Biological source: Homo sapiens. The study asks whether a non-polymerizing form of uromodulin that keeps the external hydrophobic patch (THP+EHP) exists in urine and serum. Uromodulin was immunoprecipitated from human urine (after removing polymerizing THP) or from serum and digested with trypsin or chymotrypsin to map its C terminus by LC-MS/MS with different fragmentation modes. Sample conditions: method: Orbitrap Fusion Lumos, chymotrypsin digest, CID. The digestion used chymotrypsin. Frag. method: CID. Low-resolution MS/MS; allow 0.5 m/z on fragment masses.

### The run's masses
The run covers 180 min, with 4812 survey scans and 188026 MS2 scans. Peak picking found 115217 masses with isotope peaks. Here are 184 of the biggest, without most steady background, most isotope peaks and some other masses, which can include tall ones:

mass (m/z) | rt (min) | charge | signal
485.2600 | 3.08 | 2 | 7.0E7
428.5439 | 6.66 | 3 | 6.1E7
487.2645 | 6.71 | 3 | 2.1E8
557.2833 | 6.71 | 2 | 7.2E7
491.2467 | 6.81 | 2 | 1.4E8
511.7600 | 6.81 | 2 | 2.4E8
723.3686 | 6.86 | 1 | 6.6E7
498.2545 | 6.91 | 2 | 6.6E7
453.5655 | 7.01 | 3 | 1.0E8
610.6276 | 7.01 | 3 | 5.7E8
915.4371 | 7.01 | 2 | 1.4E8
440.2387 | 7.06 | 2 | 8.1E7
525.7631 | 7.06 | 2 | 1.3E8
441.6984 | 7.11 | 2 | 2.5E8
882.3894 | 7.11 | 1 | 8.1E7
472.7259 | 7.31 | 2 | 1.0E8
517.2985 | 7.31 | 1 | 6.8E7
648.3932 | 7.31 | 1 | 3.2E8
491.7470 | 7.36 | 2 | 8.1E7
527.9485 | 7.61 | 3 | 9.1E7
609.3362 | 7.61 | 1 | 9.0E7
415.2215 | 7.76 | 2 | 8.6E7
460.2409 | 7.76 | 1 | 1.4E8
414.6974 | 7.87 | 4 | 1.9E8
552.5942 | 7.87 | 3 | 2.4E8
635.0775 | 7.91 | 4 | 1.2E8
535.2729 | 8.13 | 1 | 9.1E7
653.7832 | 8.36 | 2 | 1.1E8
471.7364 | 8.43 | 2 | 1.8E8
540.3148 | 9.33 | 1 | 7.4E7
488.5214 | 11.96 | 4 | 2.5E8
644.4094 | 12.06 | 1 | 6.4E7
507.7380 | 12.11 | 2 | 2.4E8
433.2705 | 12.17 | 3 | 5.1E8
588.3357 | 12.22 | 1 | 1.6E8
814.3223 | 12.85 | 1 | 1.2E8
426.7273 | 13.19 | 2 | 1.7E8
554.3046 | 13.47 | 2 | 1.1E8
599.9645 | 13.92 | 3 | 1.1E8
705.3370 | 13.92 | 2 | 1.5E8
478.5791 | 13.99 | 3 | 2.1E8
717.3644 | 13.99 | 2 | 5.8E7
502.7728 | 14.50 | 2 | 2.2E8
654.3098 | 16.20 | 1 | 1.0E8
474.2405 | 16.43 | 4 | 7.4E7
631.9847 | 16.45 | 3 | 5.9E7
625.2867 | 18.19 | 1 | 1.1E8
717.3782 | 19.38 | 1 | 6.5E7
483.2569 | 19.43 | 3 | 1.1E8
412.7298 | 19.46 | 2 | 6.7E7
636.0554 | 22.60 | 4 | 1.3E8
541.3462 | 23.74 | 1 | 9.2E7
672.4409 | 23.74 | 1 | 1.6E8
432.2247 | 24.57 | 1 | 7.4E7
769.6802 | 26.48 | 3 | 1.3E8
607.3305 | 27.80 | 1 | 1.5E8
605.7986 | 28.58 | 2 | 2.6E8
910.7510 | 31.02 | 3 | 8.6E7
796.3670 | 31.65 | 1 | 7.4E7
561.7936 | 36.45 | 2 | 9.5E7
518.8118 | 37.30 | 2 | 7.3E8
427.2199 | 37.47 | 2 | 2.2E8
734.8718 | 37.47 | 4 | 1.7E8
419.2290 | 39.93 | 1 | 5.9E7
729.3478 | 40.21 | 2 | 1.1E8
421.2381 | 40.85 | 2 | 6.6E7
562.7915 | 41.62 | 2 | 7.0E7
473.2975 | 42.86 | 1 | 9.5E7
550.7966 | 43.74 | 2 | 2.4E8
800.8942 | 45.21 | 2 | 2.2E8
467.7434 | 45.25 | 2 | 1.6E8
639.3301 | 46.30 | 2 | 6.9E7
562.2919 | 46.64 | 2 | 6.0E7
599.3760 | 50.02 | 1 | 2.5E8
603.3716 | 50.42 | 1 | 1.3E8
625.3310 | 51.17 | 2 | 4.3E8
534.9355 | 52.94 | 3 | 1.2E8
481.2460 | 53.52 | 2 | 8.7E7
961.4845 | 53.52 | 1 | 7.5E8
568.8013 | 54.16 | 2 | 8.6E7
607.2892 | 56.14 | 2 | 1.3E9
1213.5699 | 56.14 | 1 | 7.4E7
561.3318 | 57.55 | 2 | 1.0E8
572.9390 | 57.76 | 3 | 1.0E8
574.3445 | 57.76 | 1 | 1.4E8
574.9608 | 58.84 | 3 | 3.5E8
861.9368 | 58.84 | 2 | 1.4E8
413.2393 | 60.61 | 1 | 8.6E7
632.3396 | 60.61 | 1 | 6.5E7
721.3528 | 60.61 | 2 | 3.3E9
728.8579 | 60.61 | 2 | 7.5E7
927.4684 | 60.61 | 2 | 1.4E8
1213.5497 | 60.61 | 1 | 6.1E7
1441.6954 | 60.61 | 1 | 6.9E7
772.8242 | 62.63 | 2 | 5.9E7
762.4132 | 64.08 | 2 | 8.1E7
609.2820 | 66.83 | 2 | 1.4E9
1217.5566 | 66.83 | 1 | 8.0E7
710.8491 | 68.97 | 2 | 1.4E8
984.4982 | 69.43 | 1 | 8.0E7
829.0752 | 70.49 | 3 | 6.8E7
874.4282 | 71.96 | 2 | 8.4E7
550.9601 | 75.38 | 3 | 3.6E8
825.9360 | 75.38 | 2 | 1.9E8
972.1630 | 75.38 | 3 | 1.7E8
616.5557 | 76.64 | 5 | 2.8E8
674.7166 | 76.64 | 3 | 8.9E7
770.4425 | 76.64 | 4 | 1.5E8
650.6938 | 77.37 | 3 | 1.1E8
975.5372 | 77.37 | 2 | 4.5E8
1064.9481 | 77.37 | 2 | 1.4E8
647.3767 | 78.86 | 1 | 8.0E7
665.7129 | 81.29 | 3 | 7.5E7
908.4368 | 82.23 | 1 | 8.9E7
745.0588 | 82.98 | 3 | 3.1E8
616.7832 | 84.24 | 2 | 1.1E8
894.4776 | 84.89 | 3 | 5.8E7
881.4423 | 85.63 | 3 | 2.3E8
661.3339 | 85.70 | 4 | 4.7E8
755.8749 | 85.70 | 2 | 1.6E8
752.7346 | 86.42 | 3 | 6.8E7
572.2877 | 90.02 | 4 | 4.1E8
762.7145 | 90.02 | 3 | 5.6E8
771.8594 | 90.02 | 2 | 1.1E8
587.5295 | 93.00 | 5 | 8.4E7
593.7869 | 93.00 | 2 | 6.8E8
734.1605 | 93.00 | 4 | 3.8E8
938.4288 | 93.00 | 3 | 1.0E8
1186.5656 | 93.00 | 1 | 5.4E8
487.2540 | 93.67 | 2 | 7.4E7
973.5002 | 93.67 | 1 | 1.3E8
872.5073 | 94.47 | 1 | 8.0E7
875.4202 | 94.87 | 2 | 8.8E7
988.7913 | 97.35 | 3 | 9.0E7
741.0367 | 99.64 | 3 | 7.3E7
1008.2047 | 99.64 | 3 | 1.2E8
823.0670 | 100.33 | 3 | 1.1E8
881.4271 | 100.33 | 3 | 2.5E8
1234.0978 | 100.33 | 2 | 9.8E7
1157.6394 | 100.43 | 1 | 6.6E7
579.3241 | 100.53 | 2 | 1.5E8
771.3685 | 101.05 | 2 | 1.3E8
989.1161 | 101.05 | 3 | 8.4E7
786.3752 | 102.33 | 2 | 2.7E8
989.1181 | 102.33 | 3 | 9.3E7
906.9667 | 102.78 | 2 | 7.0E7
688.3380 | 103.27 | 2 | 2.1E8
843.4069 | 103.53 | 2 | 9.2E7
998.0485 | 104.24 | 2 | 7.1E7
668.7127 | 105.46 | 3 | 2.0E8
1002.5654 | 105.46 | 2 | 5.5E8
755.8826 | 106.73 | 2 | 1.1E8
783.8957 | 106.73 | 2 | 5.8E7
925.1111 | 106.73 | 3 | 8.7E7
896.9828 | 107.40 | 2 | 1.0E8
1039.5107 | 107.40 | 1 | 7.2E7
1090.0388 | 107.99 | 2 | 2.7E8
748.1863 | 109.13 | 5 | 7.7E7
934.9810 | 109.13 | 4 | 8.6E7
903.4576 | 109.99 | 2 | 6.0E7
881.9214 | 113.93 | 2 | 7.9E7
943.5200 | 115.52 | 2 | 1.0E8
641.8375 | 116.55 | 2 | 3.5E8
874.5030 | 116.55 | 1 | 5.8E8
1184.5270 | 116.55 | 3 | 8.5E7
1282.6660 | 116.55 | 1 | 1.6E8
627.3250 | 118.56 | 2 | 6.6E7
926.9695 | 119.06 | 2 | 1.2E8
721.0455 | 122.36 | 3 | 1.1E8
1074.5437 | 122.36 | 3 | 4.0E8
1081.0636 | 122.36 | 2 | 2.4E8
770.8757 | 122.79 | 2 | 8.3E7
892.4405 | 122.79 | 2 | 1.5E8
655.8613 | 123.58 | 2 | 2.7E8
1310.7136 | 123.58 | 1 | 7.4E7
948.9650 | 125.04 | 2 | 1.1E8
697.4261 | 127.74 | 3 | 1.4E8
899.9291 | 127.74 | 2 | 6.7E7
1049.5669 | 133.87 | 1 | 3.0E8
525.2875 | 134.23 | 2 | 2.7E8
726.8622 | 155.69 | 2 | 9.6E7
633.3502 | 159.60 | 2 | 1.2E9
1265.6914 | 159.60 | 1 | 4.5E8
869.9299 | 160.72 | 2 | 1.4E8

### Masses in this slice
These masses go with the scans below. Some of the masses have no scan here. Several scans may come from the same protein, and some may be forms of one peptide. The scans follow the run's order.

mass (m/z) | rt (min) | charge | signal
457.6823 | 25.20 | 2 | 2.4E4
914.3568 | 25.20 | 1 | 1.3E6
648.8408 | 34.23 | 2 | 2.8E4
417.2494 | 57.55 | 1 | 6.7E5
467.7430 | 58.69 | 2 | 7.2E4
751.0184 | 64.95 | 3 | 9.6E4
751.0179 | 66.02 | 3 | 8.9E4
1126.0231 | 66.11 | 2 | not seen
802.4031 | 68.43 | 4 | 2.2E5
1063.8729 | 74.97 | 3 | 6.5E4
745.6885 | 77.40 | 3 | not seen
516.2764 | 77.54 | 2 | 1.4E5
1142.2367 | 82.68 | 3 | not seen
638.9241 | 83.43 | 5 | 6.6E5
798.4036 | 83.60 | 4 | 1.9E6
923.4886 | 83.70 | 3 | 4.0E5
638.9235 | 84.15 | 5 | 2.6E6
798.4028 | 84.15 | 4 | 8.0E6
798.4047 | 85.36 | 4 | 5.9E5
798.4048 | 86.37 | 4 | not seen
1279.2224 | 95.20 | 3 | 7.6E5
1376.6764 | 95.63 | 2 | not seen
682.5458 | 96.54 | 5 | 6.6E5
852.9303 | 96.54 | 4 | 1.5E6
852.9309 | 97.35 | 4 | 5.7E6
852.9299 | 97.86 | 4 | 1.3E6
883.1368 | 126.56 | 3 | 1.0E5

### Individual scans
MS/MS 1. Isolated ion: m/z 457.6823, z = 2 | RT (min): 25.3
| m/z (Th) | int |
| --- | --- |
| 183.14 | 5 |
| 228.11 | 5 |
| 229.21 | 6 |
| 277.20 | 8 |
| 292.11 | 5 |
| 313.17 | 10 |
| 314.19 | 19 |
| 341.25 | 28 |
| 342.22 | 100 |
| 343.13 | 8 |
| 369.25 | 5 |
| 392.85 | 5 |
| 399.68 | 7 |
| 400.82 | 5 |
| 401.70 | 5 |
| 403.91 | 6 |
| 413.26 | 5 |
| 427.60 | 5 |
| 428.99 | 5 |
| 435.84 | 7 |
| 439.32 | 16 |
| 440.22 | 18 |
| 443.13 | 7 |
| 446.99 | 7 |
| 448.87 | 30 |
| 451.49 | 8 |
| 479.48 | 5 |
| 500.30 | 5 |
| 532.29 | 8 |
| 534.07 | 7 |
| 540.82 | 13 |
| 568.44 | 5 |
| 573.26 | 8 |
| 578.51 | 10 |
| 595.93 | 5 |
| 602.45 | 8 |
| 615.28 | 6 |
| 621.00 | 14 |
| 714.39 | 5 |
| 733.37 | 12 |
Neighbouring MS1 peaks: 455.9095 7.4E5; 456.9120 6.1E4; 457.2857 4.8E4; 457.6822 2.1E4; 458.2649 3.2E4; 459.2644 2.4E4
Marked peaks:
  183.14 b2-H2O
  342.22 y2
  443.13 y3
  448.87 precursor-H2O++
  500.30 y4
  573.26 b6
  615.28 y5
  714.39 y6
  733.37 b7
Putative peptide: AEVDGTC(+57.02)Y (0.99)
From: Isoform 1 of Immunoglobulin heavy constant alpha 1 (IGHA1, P01876-1)

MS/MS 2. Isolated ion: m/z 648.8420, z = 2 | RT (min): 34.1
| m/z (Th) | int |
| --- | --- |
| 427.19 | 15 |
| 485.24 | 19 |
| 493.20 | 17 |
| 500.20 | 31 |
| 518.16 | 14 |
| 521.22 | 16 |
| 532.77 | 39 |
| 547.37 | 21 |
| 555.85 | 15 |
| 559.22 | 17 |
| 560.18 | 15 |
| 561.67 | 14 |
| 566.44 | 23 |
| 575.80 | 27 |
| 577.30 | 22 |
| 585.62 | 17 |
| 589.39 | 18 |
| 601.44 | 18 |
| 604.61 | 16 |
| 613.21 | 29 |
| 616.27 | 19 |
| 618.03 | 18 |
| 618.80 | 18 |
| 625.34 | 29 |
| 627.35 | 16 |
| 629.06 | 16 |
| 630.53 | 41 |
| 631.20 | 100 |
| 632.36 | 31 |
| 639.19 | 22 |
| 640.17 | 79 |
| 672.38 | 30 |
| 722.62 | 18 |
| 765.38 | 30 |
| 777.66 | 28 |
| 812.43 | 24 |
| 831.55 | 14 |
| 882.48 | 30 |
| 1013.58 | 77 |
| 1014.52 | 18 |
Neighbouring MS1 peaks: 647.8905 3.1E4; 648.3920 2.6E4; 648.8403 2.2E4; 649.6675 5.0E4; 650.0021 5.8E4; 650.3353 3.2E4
Marked peaks:
  559.22 b5
  625.34 y5
  640.17 precursor-H2O++
  672.38 b6
  882.48 b8
  1013.58 b9
  1014.52 b9 13C
Putative peptide: RSVSELPIMHQ (0.99)

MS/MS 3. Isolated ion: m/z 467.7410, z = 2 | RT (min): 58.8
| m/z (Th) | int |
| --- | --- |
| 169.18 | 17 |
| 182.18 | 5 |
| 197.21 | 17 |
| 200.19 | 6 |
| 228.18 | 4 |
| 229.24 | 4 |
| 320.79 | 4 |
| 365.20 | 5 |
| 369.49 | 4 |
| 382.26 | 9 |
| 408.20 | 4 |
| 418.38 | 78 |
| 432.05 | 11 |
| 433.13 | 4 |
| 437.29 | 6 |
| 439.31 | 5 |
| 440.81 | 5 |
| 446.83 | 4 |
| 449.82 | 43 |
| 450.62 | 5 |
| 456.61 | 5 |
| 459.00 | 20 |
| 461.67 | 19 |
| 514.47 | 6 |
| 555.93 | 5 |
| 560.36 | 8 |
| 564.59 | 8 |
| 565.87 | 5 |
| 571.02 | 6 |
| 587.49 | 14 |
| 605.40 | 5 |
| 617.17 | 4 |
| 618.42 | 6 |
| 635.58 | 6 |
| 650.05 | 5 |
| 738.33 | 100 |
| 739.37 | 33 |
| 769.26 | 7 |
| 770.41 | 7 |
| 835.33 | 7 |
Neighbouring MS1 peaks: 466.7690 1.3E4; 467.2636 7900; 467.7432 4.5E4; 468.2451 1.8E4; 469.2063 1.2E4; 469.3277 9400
Marked peaks: -
Putative peptide: unknown

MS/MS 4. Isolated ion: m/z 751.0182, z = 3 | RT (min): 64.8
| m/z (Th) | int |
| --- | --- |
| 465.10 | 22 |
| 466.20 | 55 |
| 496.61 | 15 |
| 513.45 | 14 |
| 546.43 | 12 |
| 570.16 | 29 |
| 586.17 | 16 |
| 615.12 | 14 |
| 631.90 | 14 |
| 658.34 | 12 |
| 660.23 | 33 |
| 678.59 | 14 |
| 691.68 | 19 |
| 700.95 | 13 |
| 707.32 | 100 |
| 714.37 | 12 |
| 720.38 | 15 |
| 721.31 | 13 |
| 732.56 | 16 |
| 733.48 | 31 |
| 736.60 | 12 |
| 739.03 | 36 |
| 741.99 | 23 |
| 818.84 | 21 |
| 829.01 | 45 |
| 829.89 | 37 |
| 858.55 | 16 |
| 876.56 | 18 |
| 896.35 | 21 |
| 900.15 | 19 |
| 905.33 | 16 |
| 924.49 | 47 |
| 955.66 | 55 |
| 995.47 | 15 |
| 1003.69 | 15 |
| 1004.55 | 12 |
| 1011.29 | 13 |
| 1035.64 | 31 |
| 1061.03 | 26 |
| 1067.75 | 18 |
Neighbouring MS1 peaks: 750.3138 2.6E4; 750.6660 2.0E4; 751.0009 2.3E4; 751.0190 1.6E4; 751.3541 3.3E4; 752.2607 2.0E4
Marked peaks:
  496.61 b10++
  513.45 b15+++
  546.43 b11++ or b16+++
  615.12 y5
  660.23 b13-H2O++
  818.84 b16++
  876.56 b17++
  905.33 b9
  955.66 b19++
  1035.64 b20++
Putative peptide: AGKPTHVN(+0.98)VSVVM(+15.99)AEVDGTC(+57.02)Y (0.85)
From: Isoform 1 of Immunoglobulin heavy constant alpha 1 (IGHA1, P01876-1)

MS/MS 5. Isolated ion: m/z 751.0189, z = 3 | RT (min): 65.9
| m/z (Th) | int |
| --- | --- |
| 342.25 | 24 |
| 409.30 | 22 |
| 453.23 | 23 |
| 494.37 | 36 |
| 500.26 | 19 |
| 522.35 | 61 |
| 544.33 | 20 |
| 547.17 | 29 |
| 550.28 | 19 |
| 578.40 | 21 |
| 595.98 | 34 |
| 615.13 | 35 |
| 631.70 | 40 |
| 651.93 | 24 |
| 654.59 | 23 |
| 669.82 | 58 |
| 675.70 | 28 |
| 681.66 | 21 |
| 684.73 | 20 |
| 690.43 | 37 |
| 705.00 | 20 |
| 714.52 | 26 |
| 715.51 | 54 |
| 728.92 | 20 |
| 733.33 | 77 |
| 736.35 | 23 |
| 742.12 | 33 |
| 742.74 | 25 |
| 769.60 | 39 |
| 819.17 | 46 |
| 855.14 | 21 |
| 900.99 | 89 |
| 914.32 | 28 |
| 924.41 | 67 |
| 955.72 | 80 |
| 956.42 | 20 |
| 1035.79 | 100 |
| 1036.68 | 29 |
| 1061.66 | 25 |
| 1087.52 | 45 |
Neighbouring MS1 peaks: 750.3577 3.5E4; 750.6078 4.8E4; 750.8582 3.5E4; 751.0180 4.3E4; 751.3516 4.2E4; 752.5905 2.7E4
The same precursor as scan 4. The peaks in common include that scan's b16++, b19++, b20++ and y5.
Marked peaks:
  342.25 y2
  453.23 b9++
  500.26 y4
  595.98 b12++
  615.13 y5
  669.82 b13++
  705.00 b14++
  714.52 y6
  769.60 b15++
  819.17 b16++
  914.32 y8
  955.72 b19++
  1035.79 b20++
  1061.66 y9
Putative peptide: AGKPTHVN(+0.98)VSVVM(+15.99)AEVDGTC(+57.02)Y (0.75)
From: Isoform 1 of Immunoglobulin heavy constant alpha 1 (IGHA1, P01876-1), if the peptide is right

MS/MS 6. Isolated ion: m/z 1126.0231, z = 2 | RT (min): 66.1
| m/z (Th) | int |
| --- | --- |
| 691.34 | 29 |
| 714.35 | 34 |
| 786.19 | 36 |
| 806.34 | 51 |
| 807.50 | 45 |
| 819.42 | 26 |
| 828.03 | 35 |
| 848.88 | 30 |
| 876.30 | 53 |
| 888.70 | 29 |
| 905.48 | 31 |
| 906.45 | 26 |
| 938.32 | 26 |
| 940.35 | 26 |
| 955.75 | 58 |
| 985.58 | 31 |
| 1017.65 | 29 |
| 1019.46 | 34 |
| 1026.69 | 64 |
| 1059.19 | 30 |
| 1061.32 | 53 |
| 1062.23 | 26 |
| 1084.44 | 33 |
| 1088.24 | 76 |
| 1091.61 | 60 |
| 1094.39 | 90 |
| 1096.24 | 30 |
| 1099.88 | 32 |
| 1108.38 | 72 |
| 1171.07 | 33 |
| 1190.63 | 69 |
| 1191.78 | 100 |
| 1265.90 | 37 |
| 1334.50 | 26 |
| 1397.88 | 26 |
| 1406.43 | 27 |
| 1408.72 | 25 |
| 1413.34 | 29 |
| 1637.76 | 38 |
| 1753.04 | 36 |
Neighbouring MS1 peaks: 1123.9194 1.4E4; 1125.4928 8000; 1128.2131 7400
Marked peaks:
  691.34 b7
  714.35 y6
  806.34 b8
  819.42 b16++
  905.48 b9
  940.35 y17-H2O++
  1061.32 y9
  1062.23 y9 13C
  1091.61 b11
  1190.63 b12
  1408.72 b14
Putative peptide: AGKPTHVN(+0.98)VSVVM(+15.99)AEVDGTC(+57.02)Y (0.98)
From: Isoform 1 of Immunoglobulin heavy constant alpha 1 (IGHA1, P01876-1)

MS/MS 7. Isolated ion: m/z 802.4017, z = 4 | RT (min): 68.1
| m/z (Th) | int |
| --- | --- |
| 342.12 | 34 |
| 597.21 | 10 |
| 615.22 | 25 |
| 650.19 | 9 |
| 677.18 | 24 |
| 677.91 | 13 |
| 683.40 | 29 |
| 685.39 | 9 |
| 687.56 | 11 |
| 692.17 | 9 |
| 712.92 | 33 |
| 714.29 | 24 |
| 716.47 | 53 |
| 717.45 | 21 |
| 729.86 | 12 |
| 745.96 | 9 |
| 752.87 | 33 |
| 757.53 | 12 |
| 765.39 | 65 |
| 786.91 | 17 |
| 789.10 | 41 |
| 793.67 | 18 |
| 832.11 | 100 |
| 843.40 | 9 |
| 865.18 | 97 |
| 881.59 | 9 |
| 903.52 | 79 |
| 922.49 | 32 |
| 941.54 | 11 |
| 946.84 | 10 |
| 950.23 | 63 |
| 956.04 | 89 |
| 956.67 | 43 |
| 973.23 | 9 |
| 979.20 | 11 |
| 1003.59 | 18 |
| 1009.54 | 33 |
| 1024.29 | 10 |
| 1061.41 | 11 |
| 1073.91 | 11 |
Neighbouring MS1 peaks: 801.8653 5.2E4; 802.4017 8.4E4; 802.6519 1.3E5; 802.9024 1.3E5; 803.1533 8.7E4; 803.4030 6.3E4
Compared with scan 1, this peptide measures about 2292.23 Da heavier. Recurring here: that scan's y2, y5 and y6.
Marked peaks:
  342.12 y2
  597.21 y5-H2O
  615.22 y5
  650.19 b18+++
  683.40 b19+++
  687.56 b6
  714.29 y6
  716.47 b20+++
  765.39 b21+++ or b14-H2O++
  789.10 b22+++ or y22+++
  832.11 b23+++
  843.40 y7 or b7
  865.18 b24+++
  881.59 b16++
  903.52 b25+++
  956.04 b27+++
  956.67 b8
  1009.54 b28+++ or b9-H2O
  1024.29 b19++
  1061.41 y9
  1073.91 b20++
Putative peptide: TQKTIDRLAGKPTHVN(+0.98)VSVVM(+15.99)AEVDGTC(+57.02)Y (0.60); alternatively TQ(+0.98)KTIDRLAGKPTHVNVSVVM(+15.99)AEVDGTC(+57.02)Y (0.15)
The peaks do not settle the modification site.
From: Isoform 1 of Immunoglobulin heavy constant alpha 1 (IGHA1, P01876-1), if the peptide is right

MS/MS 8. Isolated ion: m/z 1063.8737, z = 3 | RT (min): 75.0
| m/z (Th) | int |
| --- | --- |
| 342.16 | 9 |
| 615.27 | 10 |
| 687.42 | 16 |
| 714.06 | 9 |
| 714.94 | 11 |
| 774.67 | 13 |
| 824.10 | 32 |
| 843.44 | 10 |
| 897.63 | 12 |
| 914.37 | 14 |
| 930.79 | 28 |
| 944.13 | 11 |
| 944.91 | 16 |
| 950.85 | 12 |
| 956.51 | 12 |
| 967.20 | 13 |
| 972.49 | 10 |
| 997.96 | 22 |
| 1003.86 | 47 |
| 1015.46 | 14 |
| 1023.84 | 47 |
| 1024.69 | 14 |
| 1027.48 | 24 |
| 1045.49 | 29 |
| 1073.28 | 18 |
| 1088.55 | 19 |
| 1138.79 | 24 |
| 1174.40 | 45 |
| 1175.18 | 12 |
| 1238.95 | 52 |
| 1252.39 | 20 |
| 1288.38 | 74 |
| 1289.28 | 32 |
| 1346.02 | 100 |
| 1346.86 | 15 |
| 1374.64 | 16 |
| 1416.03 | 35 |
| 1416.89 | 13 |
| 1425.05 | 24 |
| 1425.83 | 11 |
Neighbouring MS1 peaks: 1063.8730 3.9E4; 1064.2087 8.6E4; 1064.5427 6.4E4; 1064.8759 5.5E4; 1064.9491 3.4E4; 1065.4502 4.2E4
Against scan 1, this peptide measures about 2275.25 Da heavier. Shared peaks include scan 1's y2, y5 and y6.
Marked peaks:
  342.16 y2
  615.27 y5
  687.42 b6
  714.06 y6
  774.67 b14++
  824.10 b15++
  843.44 y7 or b7
  897.63 b25+++
  914.37 y8
  930.79 b17++
  956.51 b8
  1003.86 b28+++
  1023.84 b19++
  1027.48 b9 or y9-H2O
  1045.49 y9
  1073.28 b20++ or y20-H2O++
  1138.79 b21++
  1174.40 b22++ or y22++
  1238.95 b23++
  1252.39 y23++
  1288.38 b24++
  1346.02 b25++
  1374.64 b26++
  1425.05 b27++
Putative peptide: TQKTIDRLAGKPTHVNVSVVMAEVDGTC(+57.02)Y (0.99)
From: Isoform 1 of Immunoglobulin heavy constant alpha 1 (IGHA1, P01876-1)

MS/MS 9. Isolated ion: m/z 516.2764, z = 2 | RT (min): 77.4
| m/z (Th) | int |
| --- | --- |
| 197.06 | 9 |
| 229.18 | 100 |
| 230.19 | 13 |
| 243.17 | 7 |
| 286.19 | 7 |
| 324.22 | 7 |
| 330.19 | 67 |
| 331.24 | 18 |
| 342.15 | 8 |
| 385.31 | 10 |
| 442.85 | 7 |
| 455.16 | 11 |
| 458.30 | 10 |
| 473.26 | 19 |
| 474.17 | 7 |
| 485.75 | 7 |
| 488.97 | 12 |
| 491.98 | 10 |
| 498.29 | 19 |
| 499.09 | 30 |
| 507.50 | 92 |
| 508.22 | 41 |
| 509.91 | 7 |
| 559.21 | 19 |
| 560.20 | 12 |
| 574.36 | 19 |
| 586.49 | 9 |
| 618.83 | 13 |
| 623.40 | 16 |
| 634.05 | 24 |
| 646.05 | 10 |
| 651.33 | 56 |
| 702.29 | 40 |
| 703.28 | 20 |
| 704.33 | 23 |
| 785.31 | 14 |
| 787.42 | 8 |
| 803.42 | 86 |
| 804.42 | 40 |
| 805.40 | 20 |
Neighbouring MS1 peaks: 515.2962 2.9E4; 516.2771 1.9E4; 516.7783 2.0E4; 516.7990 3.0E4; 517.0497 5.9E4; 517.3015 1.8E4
Marked peaks:
  229.18 y2
  243.17 b2
  324.22 b3-H2O
  330.19 y3
  342.15 b3
  455.16 b4-H2O
  458.30 y4
  473.26 b4
  474.17 b4 13C
  507.50 precursor-H2O++
  508.22 precursor-NH3++
  559.21 y5
  574.36 b5
  702.29 b6
  703.28 b6 13C
  785.31 b7-H2O
  803.42 b7
  804.42 b7 13C
Putative peptide: EIVMTQTPL (0.99)
From: Immunoglobulin kappa variable 2D-26 (IGKV2D-26, A0A0A0MRZ7)

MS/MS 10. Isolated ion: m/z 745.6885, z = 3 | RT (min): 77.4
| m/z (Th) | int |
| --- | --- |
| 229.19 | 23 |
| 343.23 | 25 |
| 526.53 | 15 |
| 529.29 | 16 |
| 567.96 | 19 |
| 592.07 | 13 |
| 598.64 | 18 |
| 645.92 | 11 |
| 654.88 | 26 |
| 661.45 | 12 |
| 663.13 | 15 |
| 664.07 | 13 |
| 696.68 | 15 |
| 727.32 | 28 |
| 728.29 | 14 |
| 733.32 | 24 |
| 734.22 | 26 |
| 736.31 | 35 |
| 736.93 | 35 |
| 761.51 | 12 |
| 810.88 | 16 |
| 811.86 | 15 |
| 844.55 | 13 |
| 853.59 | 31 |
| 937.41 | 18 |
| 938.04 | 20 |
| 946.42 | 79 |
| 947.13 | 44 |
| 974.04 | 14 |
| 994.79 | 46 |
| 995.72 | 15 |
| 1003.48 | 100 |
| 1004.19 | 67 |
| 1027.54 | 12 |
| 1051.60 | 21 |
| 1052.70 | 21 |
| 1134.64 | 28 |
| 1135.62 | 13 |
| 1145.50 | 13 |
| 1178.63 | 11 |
Compared with scan 8, this peptide measures about 954.56 Da lighter. Moved by the same mass, divided by the ion's charge: that scan's b21++ to 661.45 (b13++ here), b23++ to 761.51 (b15++ here), b24++ to 810.88 (b16++ here).
Marked peaks:
  229.19 a3
  598.64 b18+++
  661.45 b13++
  696.68 b14++
  761.51 b15++
  810.88 b16++
  947.13 b19++
  1027.54 b20++
Putative peptide: AGKPTHVN(+0.98)VSVVMAEVDGTC(+57.02)Y (0.70)
From: Isoform 1 of Immunoglobulin heavy constant alpha 1 (IGHA1, P01876-1), if the peptide is right

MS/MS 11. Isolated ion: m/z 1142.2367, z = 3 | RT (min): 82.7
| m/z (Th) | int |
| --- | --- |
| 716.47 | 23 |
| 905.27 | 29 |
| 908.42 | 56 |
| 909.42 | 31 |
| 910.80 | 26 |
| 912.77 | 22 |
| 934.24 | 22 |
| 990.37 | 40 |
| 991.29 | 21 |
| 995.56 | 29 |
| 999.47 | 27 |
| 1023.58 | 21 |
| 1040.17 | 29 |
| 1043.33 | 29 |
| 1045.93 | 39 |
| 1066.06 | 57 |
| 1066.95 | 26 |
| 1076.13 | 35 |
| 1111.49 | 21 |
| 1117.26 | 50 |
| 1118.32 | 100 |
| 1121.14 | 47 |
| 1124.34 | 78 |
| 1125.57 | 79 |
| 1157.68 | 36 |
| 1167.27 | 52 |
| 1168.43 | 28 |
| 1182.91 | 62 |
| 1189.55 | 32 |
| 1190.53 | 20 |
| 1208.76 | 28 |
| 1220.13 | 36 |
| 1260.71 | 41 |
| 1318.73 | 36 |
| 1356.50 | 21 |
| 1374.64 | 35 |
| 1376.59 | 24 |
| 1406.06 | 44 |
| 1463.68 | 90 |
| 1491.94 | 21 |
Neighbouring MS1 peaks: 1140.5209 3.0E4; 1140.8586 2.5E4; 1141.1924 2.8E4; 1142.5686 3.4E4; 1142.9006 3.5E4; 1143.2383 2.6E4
Marked peaks:
  990.37 b18++
  1040.17 b19++
  1043.33 y9-H2O
  1182.91 b22++ or y22++
  1260.71 y23++
  1356.50 b25++
  1374.64 y25++
  1406.06 b26++
  1463.68 b27++
  1491.94 b28++
Putative peptide: AFTQKTIDRLAGKPTHVN(+0.98)VSVVM(+15.99)AEVDGTC(+57.02)Y (0.45); alternatively AFTQ(+0.98)KTIDRLAGKPTHVNVSVVM(+15.99)AEVDGTC(+57.02)Y (0.20)
The peaks do not settle the modification site.
From: Isoform 1 of Immunoglobulin heavy constant alpha 1 (IGHA1, P01876-1), if the peptide is right

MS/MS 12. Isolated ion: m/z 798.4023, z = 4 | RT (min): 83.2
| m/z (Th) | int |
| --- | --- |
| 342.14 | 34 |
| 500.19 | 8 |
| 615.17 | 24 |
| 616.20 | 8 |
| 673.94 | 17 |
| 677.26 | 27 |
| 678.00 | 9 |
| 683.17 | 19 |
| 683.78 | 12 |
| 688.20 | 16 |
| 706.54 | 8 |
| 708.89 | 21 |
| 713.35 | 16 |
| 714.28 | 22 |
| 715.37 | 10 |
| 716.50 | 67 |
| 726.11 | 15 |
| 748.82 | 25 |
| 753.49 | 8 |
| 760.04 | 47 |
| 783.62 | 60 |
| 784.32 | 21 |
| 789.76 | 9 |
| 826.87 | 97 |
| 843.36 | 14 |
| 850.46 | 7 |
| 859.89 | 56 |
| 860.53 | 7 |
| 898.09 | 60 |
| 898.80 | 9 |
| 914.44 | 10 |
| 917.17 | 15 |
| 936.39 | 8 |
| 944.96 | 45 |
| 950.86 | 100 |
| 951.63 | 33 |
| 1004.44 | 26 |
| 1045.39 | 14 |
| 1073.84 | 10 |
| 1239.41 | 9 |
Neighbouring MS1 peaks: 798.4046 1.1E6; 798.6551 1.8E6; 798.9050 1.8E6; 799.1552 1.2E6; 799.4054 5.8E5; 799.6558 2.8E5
Marked peaks:
  342.14 y2
  500.19 y4
  615.17 y5
  616.20 y5 13C
  683.17 b19+++
  706.54 b13++
  714.28 y6
  715.37 y6 13C
  716.50 b20+++
  760.04 b21+++
  783.62 b22+++
  826.87 b23+++
  843.36 y7
  859.89 b24+++
  898.09 b25+++
  914.44 y8
  917.17 b26+++
  944.96 y26+++
  950.86 b27+++
  1045.39 y9
  1073.84 b20++
  1239.41 b23++
Putative peptide: TQ(+0.98)KTIDRLAGKPTHVNVSVVMAEVDGTC(+57.02)Y (0.40); alternatively TQKTIDRLAGKPTHVN(+0.98)VSVVMAEVDGTC(+57.02)Y (0.30)
The peaks do not settle the modification site.
From: Isoform 1 of Immunoglobulin heavy constant alpha 1 (IGHA1, P01876-1), if the peptide is right

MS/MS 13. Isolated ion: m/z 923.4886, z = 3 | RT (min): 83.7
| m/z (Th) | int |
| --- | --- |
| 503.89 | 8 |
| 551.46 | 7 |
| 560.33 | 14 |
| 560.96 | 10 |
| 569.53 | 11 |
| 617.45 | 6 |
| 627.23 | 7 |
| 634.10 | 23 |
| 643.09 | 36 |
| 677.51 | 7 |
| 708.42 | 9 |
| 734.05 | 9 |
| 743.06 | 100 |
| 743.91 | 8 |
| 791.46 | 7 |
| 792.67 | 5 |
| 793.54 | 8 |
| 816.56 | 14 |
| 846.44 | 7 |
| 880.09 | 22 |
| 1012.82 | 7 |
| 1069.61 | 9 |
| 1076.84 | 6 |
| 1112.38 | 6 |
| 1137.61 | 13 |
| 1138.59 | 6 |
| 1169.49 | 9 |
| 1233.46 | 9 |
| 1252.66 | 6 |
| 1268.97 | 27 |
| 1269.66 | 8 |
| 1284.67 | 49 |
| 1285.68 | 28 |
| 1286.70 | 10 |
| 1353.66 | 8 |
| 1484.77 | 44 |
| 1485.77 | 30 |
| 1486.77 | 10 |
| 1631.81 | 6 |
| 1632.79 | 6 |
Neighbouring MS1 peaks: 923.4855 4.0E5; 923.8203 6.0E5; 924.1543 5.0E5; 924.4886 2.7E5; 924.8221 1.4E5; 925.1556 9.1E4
Marked peaks:
  643.09 b12++
  734.05 y14-H2O++
  743.06 y14++
  816.56 b15++
  1137.61 y11
  1138.59 y11 13C
  1169.49 b22++
  1252.66 b24-H2O++
  1284.67 b12
  1285.68 b12 13C
  1484.77 y14
  1485.77 y14 13C
  1631.81 b15
  1632.79 b15 13C
Putative peptide: VPDLGQVPEIHVPSYLPDLPGIANDL (0.60)
From: WASH complex subunit 1 (WASHC1, A8K0Z3), if the peptide is right

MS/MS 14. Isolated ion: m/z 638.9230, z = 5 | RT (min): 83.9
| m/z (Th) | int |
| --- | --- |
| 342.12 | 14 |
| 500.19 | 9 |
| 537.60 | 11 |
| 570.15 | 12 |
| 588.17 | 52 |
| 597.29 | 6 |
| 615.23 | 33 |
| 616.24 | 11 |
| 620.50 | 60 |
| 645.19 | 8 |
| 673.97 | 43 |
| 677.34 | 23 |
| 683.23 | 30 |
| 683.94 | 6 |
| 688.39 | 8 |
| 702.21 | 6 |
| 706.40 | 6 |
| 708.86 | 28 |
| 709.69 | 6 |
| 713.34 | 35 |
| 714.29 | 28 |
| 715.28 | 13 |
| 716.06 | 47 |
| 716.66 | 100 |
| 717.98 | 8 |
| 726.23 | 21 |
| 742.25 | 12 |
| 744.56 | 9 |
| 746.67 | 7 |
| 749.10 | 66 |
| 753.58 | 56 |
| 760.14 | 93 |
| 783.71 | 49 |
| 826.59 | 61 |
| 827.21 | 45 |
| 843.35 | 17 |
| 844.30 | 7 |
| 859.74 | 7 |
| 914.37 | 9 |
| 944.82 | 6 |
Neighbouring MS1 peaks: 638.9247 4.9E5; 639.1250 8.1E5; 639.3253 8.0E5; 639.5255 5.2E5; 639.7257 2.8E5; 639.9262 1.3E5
Marked peaks:
  342.12 y2
  500.19 y4
  588.17 b16+++
  597.29 y5-H2O
  615.23 y5
  616.24 y5 13C
  683.23 b19+++
  688.39 b6
  760.14 b21+++
  783.71 b22+++
  826.59 b23+++ or b7-H2O
  843.35 y7
  859.74 b24+++
  914.37 y8
Putative peptide: TQ(+0.98)KTIDRLAGKPTHVNVSVVMAEVDGTC(+57.02)Y (0.40); alternatively TQKTIDRLAGKPTHVN(+0.98)VSVVMAEVDGTC(+57.02)Y (0.35)
The peaks do not settle the modification site.
From: Isoform 1 of Immunoglobulin heavy constant alpha 1 (IGHA1, P01876-1), if the peptide is right

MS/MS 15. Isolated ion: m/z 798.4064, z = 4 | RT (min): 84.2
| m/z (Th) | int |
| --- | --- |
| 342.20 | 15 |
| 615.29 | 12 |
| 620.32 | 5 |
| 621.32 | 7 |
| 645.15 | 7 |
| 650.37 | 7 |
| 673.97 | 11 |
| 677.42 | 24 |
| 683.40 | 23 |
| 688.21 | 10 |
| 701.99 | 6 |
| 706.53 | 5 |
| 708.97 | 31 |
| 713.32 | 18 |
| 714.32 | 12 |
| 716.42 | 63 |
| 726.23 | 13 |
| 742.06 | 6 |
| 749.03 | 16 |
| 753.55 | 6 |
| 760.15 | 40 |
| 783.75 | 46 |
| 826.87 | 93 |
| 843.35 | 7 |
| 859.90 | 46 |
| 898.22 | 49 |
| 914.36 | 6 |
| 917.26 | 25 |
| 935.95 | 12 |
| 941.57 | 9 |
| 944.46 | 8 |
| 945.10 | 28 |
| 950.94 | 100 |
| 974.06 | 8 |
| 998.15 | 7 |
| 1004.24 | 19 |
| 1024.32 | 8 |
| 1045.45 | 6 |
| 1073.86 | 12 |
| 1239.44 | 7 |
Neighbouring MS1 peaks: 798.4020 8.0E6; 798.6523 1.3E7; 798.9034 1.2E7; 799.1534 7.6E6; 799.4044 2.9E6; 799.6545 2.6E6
Marked peaks:
  342.20 y2
  615.29 y5
  843.35 y7
  914.36 y8
  945.10 y26+++
  974.06 b18++
  1045.45 y9
Putative peptide: TQKTIDRLAGKPTHVNVSVVMAEVDGTC(+57.02)Y as its M+1 isotope (0.50); alternatively TQ(+0.98)KTIDRLAGKPTHVNVSVVMAEVDGTC(+57.02)Y (0.15); alternatively TQKTIDRLAGKPTHVN(+0.98)VSVVMAEVDGTC(+57.02)Y (0.10)
From: Isoform 1 of Immunoglobulin heavy constant alpha 1 (IGHA1, P01876-1), if the peptide is right

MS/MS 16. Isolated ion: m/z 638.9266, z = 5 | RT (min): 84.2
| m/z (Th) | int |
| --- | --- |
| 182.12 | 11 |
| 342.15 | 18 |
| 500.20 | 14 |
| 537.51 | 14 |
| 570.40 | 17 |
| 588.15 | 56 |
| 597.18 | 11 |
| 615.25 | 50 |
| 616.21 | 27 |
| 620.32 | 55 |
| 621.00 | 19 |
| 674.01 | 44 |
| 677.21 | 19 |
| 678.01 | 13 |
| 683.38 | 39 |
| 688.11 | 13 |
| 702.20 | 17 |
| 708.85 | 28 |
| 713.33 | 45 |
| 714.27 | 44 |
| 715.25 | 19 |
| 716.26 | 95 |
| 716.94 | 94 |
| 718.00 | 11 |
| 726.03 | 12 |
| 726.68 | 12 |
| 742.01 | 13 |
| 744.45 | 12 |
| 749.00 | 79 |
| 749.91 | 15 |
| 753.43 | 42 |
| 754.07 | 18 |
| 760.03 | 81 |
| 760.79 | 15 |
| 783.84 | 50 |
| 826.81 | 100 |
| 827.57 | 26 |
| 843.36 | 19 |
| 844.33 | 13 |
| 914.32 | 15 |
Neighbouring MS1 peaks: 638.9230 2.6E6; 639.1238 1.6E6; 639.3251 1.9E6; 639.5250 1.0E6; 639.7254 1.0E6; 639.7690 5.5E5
Marked peaks:
  182.12 y1
  342.15 y2
  500.20 y4
  597.18 y5-H2O
  615.25 y5
  616.21 y5 13C
  621.00 b17+++
  714.27 y6
  715.25 y6 13C
  843.36 y7
  844.33 y7 13C
  914.32 y8
Putative peptide: TQKTIDRLAGKPTHVNVSVVMAEVDGTC(+57.02)Y as its M+1 isotope (0.70); alternatively TQKTIDRLAGKPTHVN(+0.98)VSVVMAEVDGTC(+57.02)Y (0.05); alternatively TQ(+0.98)KTIDRLAGKPTHVNVSVVMAEVDGTC(+57.02)Y (0.05)
From: Isoform 1 of Immunoglobulin heavy constant alpha 1 (IGHA1, P01876-1)

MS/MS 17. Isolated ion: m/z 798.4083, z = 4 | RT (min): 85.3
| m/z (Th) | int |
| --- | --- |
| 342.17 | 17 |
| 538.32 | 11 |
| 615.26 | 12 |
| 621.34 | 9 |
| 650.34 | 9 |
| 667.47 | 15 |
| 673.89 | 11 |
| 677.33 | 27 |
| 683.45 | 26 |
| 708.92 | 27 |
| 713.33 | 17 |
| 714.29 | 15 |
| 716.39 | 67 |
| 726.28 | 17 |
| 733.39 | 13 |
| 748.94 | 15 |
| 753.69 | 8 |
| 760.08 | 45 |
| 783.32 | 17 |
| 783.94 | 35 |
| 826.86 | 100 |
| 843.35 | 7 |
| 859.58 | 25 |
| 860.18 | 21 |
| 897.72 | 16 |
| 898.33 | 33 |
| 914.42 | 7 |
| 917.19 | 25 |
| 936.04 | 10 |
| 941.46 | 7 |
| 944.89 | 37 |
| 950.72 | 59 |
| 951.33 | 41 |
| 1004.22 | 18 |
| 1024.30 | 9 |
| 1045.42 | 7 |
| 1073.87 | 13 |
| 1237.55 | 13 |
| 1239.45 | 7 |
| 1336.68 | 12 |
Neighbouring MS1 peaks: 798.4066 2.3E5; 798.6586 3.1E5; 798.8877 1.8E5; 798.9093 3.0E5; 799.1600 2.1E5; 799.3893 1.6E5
Marked peaks:
  342.17 y2
  615.26 y5
  783.32 y22+++ or b22+++
  897.72 b25+++
  914.42 y8
  944.89 y26+++
  1045.42 y9
  1336.68 b25-H2O++
Putative peptide: TQKTIDRLAGKPTHVNVSVVMAEVDGTC(+57.02)Y as its M+1 isotope (0.80); alternatively TQKTIDRLAGKPTHVN(+0.98)VSVVMAEVDGTC(+57.02)Y (0.05)
Either deamidation, or the instrument picked a heavier isotope.
From: Isoform 1 of Immunoglobulin heavy constant alpha 1 (IGHA1, P01876-1)

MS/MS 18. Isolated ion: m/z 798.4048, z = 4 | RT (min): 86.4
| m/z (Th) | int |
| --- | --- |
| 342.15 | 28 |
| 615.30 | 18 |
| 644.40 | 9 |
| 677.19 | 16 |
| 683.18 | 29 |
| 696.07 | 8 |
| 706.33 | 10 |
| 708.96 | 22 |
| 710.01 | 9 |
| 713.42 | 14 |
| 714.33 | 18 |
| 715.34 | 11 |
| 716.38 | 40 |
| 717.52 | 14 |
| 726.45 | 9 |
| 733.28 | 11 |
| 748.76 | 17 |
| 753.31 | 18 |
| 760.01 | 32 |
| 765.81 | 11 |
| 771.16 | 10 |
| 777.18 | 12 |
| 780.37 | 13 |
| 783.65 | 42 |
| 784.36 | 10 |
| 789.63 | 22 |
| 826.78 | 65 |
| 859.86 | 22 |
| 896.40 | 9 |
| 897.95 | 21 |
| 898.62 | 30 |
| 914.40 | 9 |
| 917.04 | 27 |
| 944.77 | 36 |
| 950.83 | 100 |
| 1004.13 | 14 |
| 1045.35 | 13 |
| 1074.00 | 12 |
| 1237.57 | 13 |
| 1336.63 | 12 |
Marked peaks:
  342.15 y2
  615.30 y5
  683.18 b19+++
  714.33 y6
  716.38 b20+++
  760.01 b21+++
  783.65 b22+++
  826.78 b23+++
  859.86 b24+++
  896.40 y8-H2O
  897.95 b25+++
  914.40 y8
  917.04 b26+++
  944.77 y26+++ or b27-H2O+++
  950.83 b27+++
  1004.13 b28+++
  1045.35 y9
Putative peptide: TQ(+0.98)KTIDRLAGKPTHVNVSVVMAEVDGTC(+57.02)Y (0.30); alternatively TQKTIDRLAGKPTHVN(+0.98)VSVVMAEVDGTC(+57.02)Y (0.25); alternatively TQKTIDRLAGKPTHVNVSVVMAEVDGTC(+57.02)Y as its M+1 isotope (0.15)
From: Isoform 1 of Immunoglobulin heavy constant alpha 1 (IGHA1, P01876-1), if the peptide is right

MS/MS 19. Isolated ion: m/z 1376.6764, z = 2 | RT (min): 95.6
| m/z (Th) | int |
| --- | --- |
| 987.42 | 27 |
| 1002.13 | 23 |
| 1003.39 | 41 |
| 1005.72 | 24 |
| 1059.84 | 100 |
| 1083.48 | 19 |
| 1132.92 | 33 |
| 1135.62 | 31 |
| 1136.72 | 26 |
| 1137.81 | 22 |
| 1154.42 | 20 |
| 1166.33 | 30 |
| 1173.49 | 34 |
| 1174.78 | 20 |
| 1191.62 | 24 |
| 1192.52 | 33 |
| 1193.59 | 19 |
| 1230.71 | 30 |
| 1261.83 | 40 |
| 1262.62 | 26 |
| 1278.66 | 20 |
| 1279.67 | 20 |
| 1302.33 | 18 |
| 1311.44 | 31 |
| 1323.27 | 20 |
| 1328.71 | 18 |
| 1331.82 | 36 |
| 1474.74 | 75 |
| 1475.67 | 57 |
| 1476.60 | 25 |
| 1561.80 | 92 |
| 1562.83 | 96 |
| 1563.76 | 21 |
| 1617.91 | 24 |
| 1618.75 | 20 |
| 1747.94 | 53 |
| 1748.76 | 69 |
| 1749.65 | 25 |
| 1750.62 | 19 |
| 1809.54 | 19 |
Marked peaks:
  987.42 b9-H2O
  1059.84 y21++
  1191.62 b11
  1192.52 y11
  1193.59 y11 13C
  1230.71 y24++
  1261.83 b24++
  1278.66 b12
  1279.67 b12 13C
  1311.44 b25++
  1474.74 y14
  1475.67 y14 13C
  1561.80 y15
  1562.83 y15 13C
  1747.94 y17
  1748.76 y17 13C
Putative peptide: YELTQPSSVSVSPGQTARITC(+57.02)SGDVL (0.90)
From: Immunoglobulin lambda variable 3-27 (IGLV3-27, P01718)

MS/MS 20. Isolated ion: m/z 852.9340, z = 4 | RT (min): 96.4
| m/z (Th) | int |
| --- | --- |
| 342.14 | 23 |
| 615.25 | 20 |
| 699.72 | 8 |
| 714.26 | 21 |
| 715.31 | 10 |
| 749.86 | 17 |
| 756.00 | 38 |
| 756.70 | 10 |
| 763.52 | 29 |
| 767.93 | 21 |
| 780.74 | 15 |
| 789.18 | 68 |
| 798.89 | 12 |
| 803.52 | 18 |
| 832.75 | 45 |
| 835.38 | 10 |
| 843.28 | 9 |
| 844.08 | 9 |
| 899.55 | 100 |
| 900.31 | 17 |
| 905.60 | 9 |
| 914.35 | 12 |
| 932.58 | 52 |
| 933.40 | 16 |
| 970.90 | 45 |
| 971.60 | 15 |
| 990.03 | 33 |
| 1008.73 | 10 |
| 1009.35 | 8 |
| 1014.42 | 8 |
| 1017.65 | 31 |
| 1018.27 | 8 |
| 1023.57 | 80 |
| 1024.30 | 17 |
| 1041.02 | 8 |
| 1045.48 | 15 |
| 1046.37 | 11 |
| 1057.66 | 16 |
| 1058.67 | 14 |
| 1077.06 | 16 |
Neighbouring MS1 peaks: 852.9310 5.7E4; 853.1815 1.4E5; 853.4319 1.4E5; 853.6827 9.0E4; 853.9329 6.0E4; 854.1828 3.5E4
Marked peaks:
  342.14 y2
  615.25 y5
  714.26 y6
  715.31 y6 13C
  835.38 y23+++
  843.28 y7
  905.60 b8
  914.35 y8
  1045.48 y9
  1046.37 y9 13C
Putative peptide: AFTQKTIDRLAGKPTHVNVSVVMAEVDGTC(+57.02)Y as its M+1 isotope (0.90)
From: Isoform 1 of Immunoglobulin heavy constant alpha 1 (IGHA1, P01876-1)

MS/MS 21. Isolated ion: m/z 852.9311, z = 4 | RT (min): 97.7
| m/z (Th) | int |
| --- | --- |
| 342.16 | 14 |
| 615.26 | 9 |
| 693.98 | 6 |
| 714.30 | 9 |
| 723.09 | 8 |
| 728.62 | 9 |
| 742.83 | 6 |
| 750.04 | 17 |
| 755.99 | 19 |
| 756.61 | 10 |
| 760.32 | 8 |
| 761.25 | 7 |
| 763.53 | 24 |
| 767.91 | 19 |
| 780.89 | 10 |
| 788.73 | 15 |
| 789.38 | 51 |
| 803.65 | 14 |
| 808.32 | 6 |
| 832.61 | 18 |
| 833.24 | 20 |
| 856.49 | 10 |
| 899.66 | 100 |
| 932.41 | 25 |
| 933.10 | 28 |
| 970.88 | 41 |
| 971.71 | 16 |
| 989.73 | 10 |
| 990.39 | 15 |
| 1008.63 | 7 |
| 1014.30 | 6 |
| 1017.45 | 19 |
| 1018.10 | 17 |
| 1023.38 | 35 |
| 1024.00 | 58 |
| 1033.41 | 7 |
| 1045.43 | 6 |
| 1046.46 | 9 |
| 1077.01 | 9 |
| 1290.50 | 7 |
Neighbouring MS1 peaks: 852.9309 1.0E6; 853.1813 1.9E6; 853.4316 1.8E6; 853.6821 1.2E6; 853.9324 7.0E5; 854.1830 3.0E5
Against scan 8, the neutral mass is about 219.10 Da heavier. Recurring here: that scan's y2, y5, y6 and y9. Moved by the same mass, divided by the ion's charge: that scan's b25+++ to 970.88 (b27+++ here).
Marked peaks:
  342.16 y2
  615.26 y5
  693.98 b19+++
  714.30 y6
  723.09 b20+++
  832.61 b23+++
  856.49 b24+++
  932.41 b26+++ or y17-H2O++
  970.88 b27+++
  989.73 b28+++ or y18++
  1023.38 b29+++
  1045.43 y9
Putative peptide: AFTQKTIDRLAGKPTHVN(+0.98)VSVVMAEVDGTC(+57.02)Y (0.55); alternatively AFTQ(+0.98)KTIDRLAGKPTHVNVSVVMAEVDGTC(+57.02)Y (0.10); alternatively AFTQKTIDRLAGKPTHVNVSVVMAEVDGTC(+57.02)Y as its M+1 isotope (0.10)
From: Isoform 1 of Immunoglobulin heavy constant alpha 1 (IGHA1, P01876-1), if the peptide is right

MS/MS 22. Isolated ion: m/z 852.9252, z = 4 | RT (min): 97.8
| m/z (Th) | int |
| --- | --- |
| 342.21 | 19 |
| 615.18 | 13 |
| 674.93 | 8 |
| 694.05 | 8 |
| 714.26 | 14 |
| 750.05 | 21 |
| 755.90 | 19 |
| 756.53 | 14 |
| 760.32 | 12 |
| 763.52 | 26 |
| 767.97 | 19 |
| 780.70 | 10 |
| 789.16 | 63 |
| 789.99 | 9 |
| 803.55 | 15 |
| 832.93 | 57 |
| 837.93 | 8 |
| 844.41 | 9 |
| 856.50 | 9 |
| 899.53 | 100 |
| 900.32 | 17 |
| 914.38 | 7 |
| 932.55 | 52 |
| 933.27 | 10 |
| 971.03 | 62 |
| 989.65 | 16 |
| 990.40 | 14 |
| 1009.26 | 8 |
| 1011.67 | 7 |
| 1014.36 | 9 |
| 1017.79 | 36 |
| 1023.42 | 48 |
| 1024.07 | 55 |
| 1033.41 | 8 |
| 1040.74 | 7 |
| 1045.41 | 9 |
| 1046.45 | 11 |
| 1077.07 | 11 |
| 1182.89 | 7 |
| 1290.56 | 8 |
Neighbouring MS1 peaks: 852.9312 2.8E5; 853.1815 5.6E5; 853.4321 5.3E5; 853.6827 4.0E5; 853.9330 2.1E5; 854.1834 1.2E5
Marked peaks:
  342.21 y2
  615.18 y5
  694.05 b19+++
  714.26 y6
  789.16 b22+++
  832.93 b23+++
  856.50 b24+++
  899.53 b25+++
  914.38 y8
  932.55 b26+++ or y17-H2O++
  933.27 b17++
  989.65 b28+++ or y18++
  1023.42 b29+++
  1045.41 y9
  1182.89 b22++
Putative peptide: AFTQKTIDRLAGKPTHVN(+0.98)VSVVMAEVDGTC(+57.02)Y (0.40); alternatively AFTQ(+0.98)KTIDRLAGKPTHVNVSVVMAEVDGTC(+57.02)Y (0.25)
The peaks do not settle the modification site.
From: Isoform 1 of Immunoglobulin heavy constant alpha 1 (IGHA1, P01876-1), if the peptide is right

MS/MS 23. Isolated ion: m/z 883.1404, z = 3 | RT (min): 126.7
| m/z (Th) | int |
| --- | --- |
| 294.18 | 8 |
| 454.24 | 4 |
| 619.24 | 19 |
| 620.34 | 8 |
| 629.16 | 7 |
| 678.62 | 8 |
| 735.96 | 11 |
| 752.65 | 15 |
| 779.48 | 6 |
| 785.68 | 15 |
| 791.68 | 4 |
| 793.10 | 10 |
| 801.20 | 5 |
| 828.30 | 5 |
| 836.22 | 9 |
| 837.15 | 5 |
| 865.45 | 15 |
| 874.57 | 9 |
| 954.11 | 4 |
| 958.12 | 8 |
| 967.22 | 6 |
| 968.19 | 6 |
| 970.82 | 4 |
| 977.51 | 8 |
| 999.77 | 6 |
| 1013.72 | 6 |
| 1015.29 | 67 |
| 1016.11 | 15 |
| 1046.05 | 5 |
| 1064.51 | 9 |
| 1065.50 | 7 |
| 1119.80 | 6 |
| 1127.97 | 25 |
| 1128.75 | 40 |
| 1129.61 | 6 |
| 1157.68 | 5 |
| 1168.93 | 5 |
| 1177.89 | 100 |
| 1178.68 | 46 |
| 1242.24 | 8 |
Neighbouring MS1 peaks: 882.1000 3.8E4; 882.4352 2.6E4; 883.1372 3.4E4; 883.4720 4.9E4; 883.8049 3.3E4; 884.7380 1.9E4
Marked peaks:
  294.18 y2
  619.24 y5
  620.34 y5 13C
  629.16 b12++
  678.62 b13++
  735.96 b14++
  752.65 b21+++
  785.68 b22+++
  836.22 b16++
  977.51 y8
  1015.29 b19++
  1064.51 y9
  1065.50 y9 13C
  1127.97 b21++
  1157.68 b11
  1177.89 b22++
Putative peptide: TITLTPKVTCVVVDISKDDPEVQF (0.90)

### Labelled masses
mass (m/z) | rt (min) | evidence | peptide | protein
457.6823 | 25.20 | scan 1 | AEVDGTC(+57.02)Y | IGHA1
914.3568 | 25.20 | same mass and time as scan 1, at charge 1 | AEVDGTC(+57.02)Y | IGHA1
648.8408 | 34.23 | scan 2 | RSVSELPIMHQ | -
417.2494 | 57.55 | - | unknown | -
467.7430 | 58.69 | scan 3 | unknown | -
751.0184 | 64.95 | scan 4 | AGKPTHVN(+0.98)VSVVM(+15.99)AEVDGTC(+57.02)Y | IGHA1
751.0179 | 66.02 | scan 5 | AGKPTHVN(+0.98)VSVVM(+15.99)AEVDGTC(+57.02)Y (uncertain) | IGHA1, if the peptide is right
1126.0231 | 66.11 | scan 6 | AGKPTHVN(+0.98)VSVVM(+15.99)AEVDGTC(+57.02)Y | IGHA1
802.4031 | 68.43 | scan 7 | TQKTIDRLAGKPTHVN(+0.98)VSVVM(+15.99)AEVDGTC(+57.02)Y (uncertain) | IGHA1, if the peptide is right
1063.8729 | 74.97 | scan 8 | TQKTIDRLAGKPTHVNVSVVMAEVDGTC(+57.02)Y | IGHA1
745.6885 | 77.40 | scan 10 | AGKPTHVN(+0.98)VSVVMAEVDGTC(+57.02)Y (uncertain) | IGHA1, if the peptide is right
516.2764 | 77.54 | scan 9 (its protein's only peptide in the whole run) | EIVMTQTPL | IGKV2D-26 (rests on one peptide)
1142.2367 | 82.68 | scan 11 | AFTQKTIDRLAGKPTHVN(+0.98)VSVVM(+15.99)AEVDGTC(+57.02)Y (only a guess) | IGHA1, if the peptide is right
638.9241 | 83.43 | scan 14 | TQ(+0.98)KTIDRLAGKPTHVNVSVVMAEVDGTC(+57.02)Y (only a guess) | IGHA1, if the peptide is right
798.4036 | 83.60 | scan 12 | TQ(+0.98)KTIDRLAGKPTHVNVSVVMAEVDGTC(+57.02)Y (only a guess) | IGHA1, if the peptide is right
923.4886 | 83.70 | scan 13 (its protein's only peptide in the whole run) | VPDLGQVPEIHVPSYLPDLPGIANDL (uncertain) | WASHC1, if the peptide is right (rests on one peptide)
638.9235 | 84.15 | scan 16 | TQKTIDRLAGKPTHVNVSVVMAEVDGTC(+57.02)Y as its M+1 isotope (modification uncertain) | IGHA1
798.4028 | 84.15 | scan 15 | TQKTIDRLAGKPTHVNVSVVMAEVDGTC(+57.02)Y as its M+1 isotope (uncertain) | IGHA1, if the peptide is right
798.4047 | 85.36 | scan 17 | TQKTIDRLAGKPTHVNVSVVMAEVDGTC(+57.02)Y as its M+1 isotope (uncertain) | IGHA1
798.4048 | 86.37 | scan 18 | TQ(+0.98)KTIDRLAGKPTHVNVSVVMAEVDGTC(+57.02)Y (only a guess) | IGHA1, if the peptide is right
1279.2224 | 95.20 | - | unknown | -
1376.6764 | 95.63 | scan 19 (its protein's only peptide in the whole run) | YELTQPSSVSVSPGQTARITC(+57.02)SGDVL | IGLV3-27 (rests on one peptide)
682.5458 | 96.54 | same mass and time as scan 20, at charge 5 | AFTQKTIDRLAGKPTHVNVSVVMAEVDGTC(+57.02)Y as its M+1 isotope | IGHA1
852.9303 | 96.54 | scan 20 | AFTQKTIDRLAGKPTHVNVSVVMAEVDGTC(+57.02)Y as its M+1 isotope | IGHA1
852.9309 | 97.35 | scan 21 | AFTQKTIDRLAGKPTHVN(+0.98)VSVVMAEVDGTC(+57.02)Y (uncertain) | IGHA1, if the peptide is right
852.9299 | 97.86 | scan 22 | AFTQKTIDRLAGKPTHVN(+0.98)VSVVMAEVDGTC(+57.02)Y (only a guess) | IGHA1, if the peptide is right
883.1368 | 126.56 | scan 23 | TITLTPKVTCVVVDISKDDPEVQF | -

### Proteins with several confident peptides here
- Scans 1, 4, 6, 8, 16, 17 and 20: 4 peptides of Isoform 1 of Immunoglobulin heavy constant alpha 1 (IGHA1, P01876-1). These scans cover residues 323-353 of its 353 residues. Scans 5, 7, 10, 11, 12, 14, 15, 18, 21 and 22 may belong here too.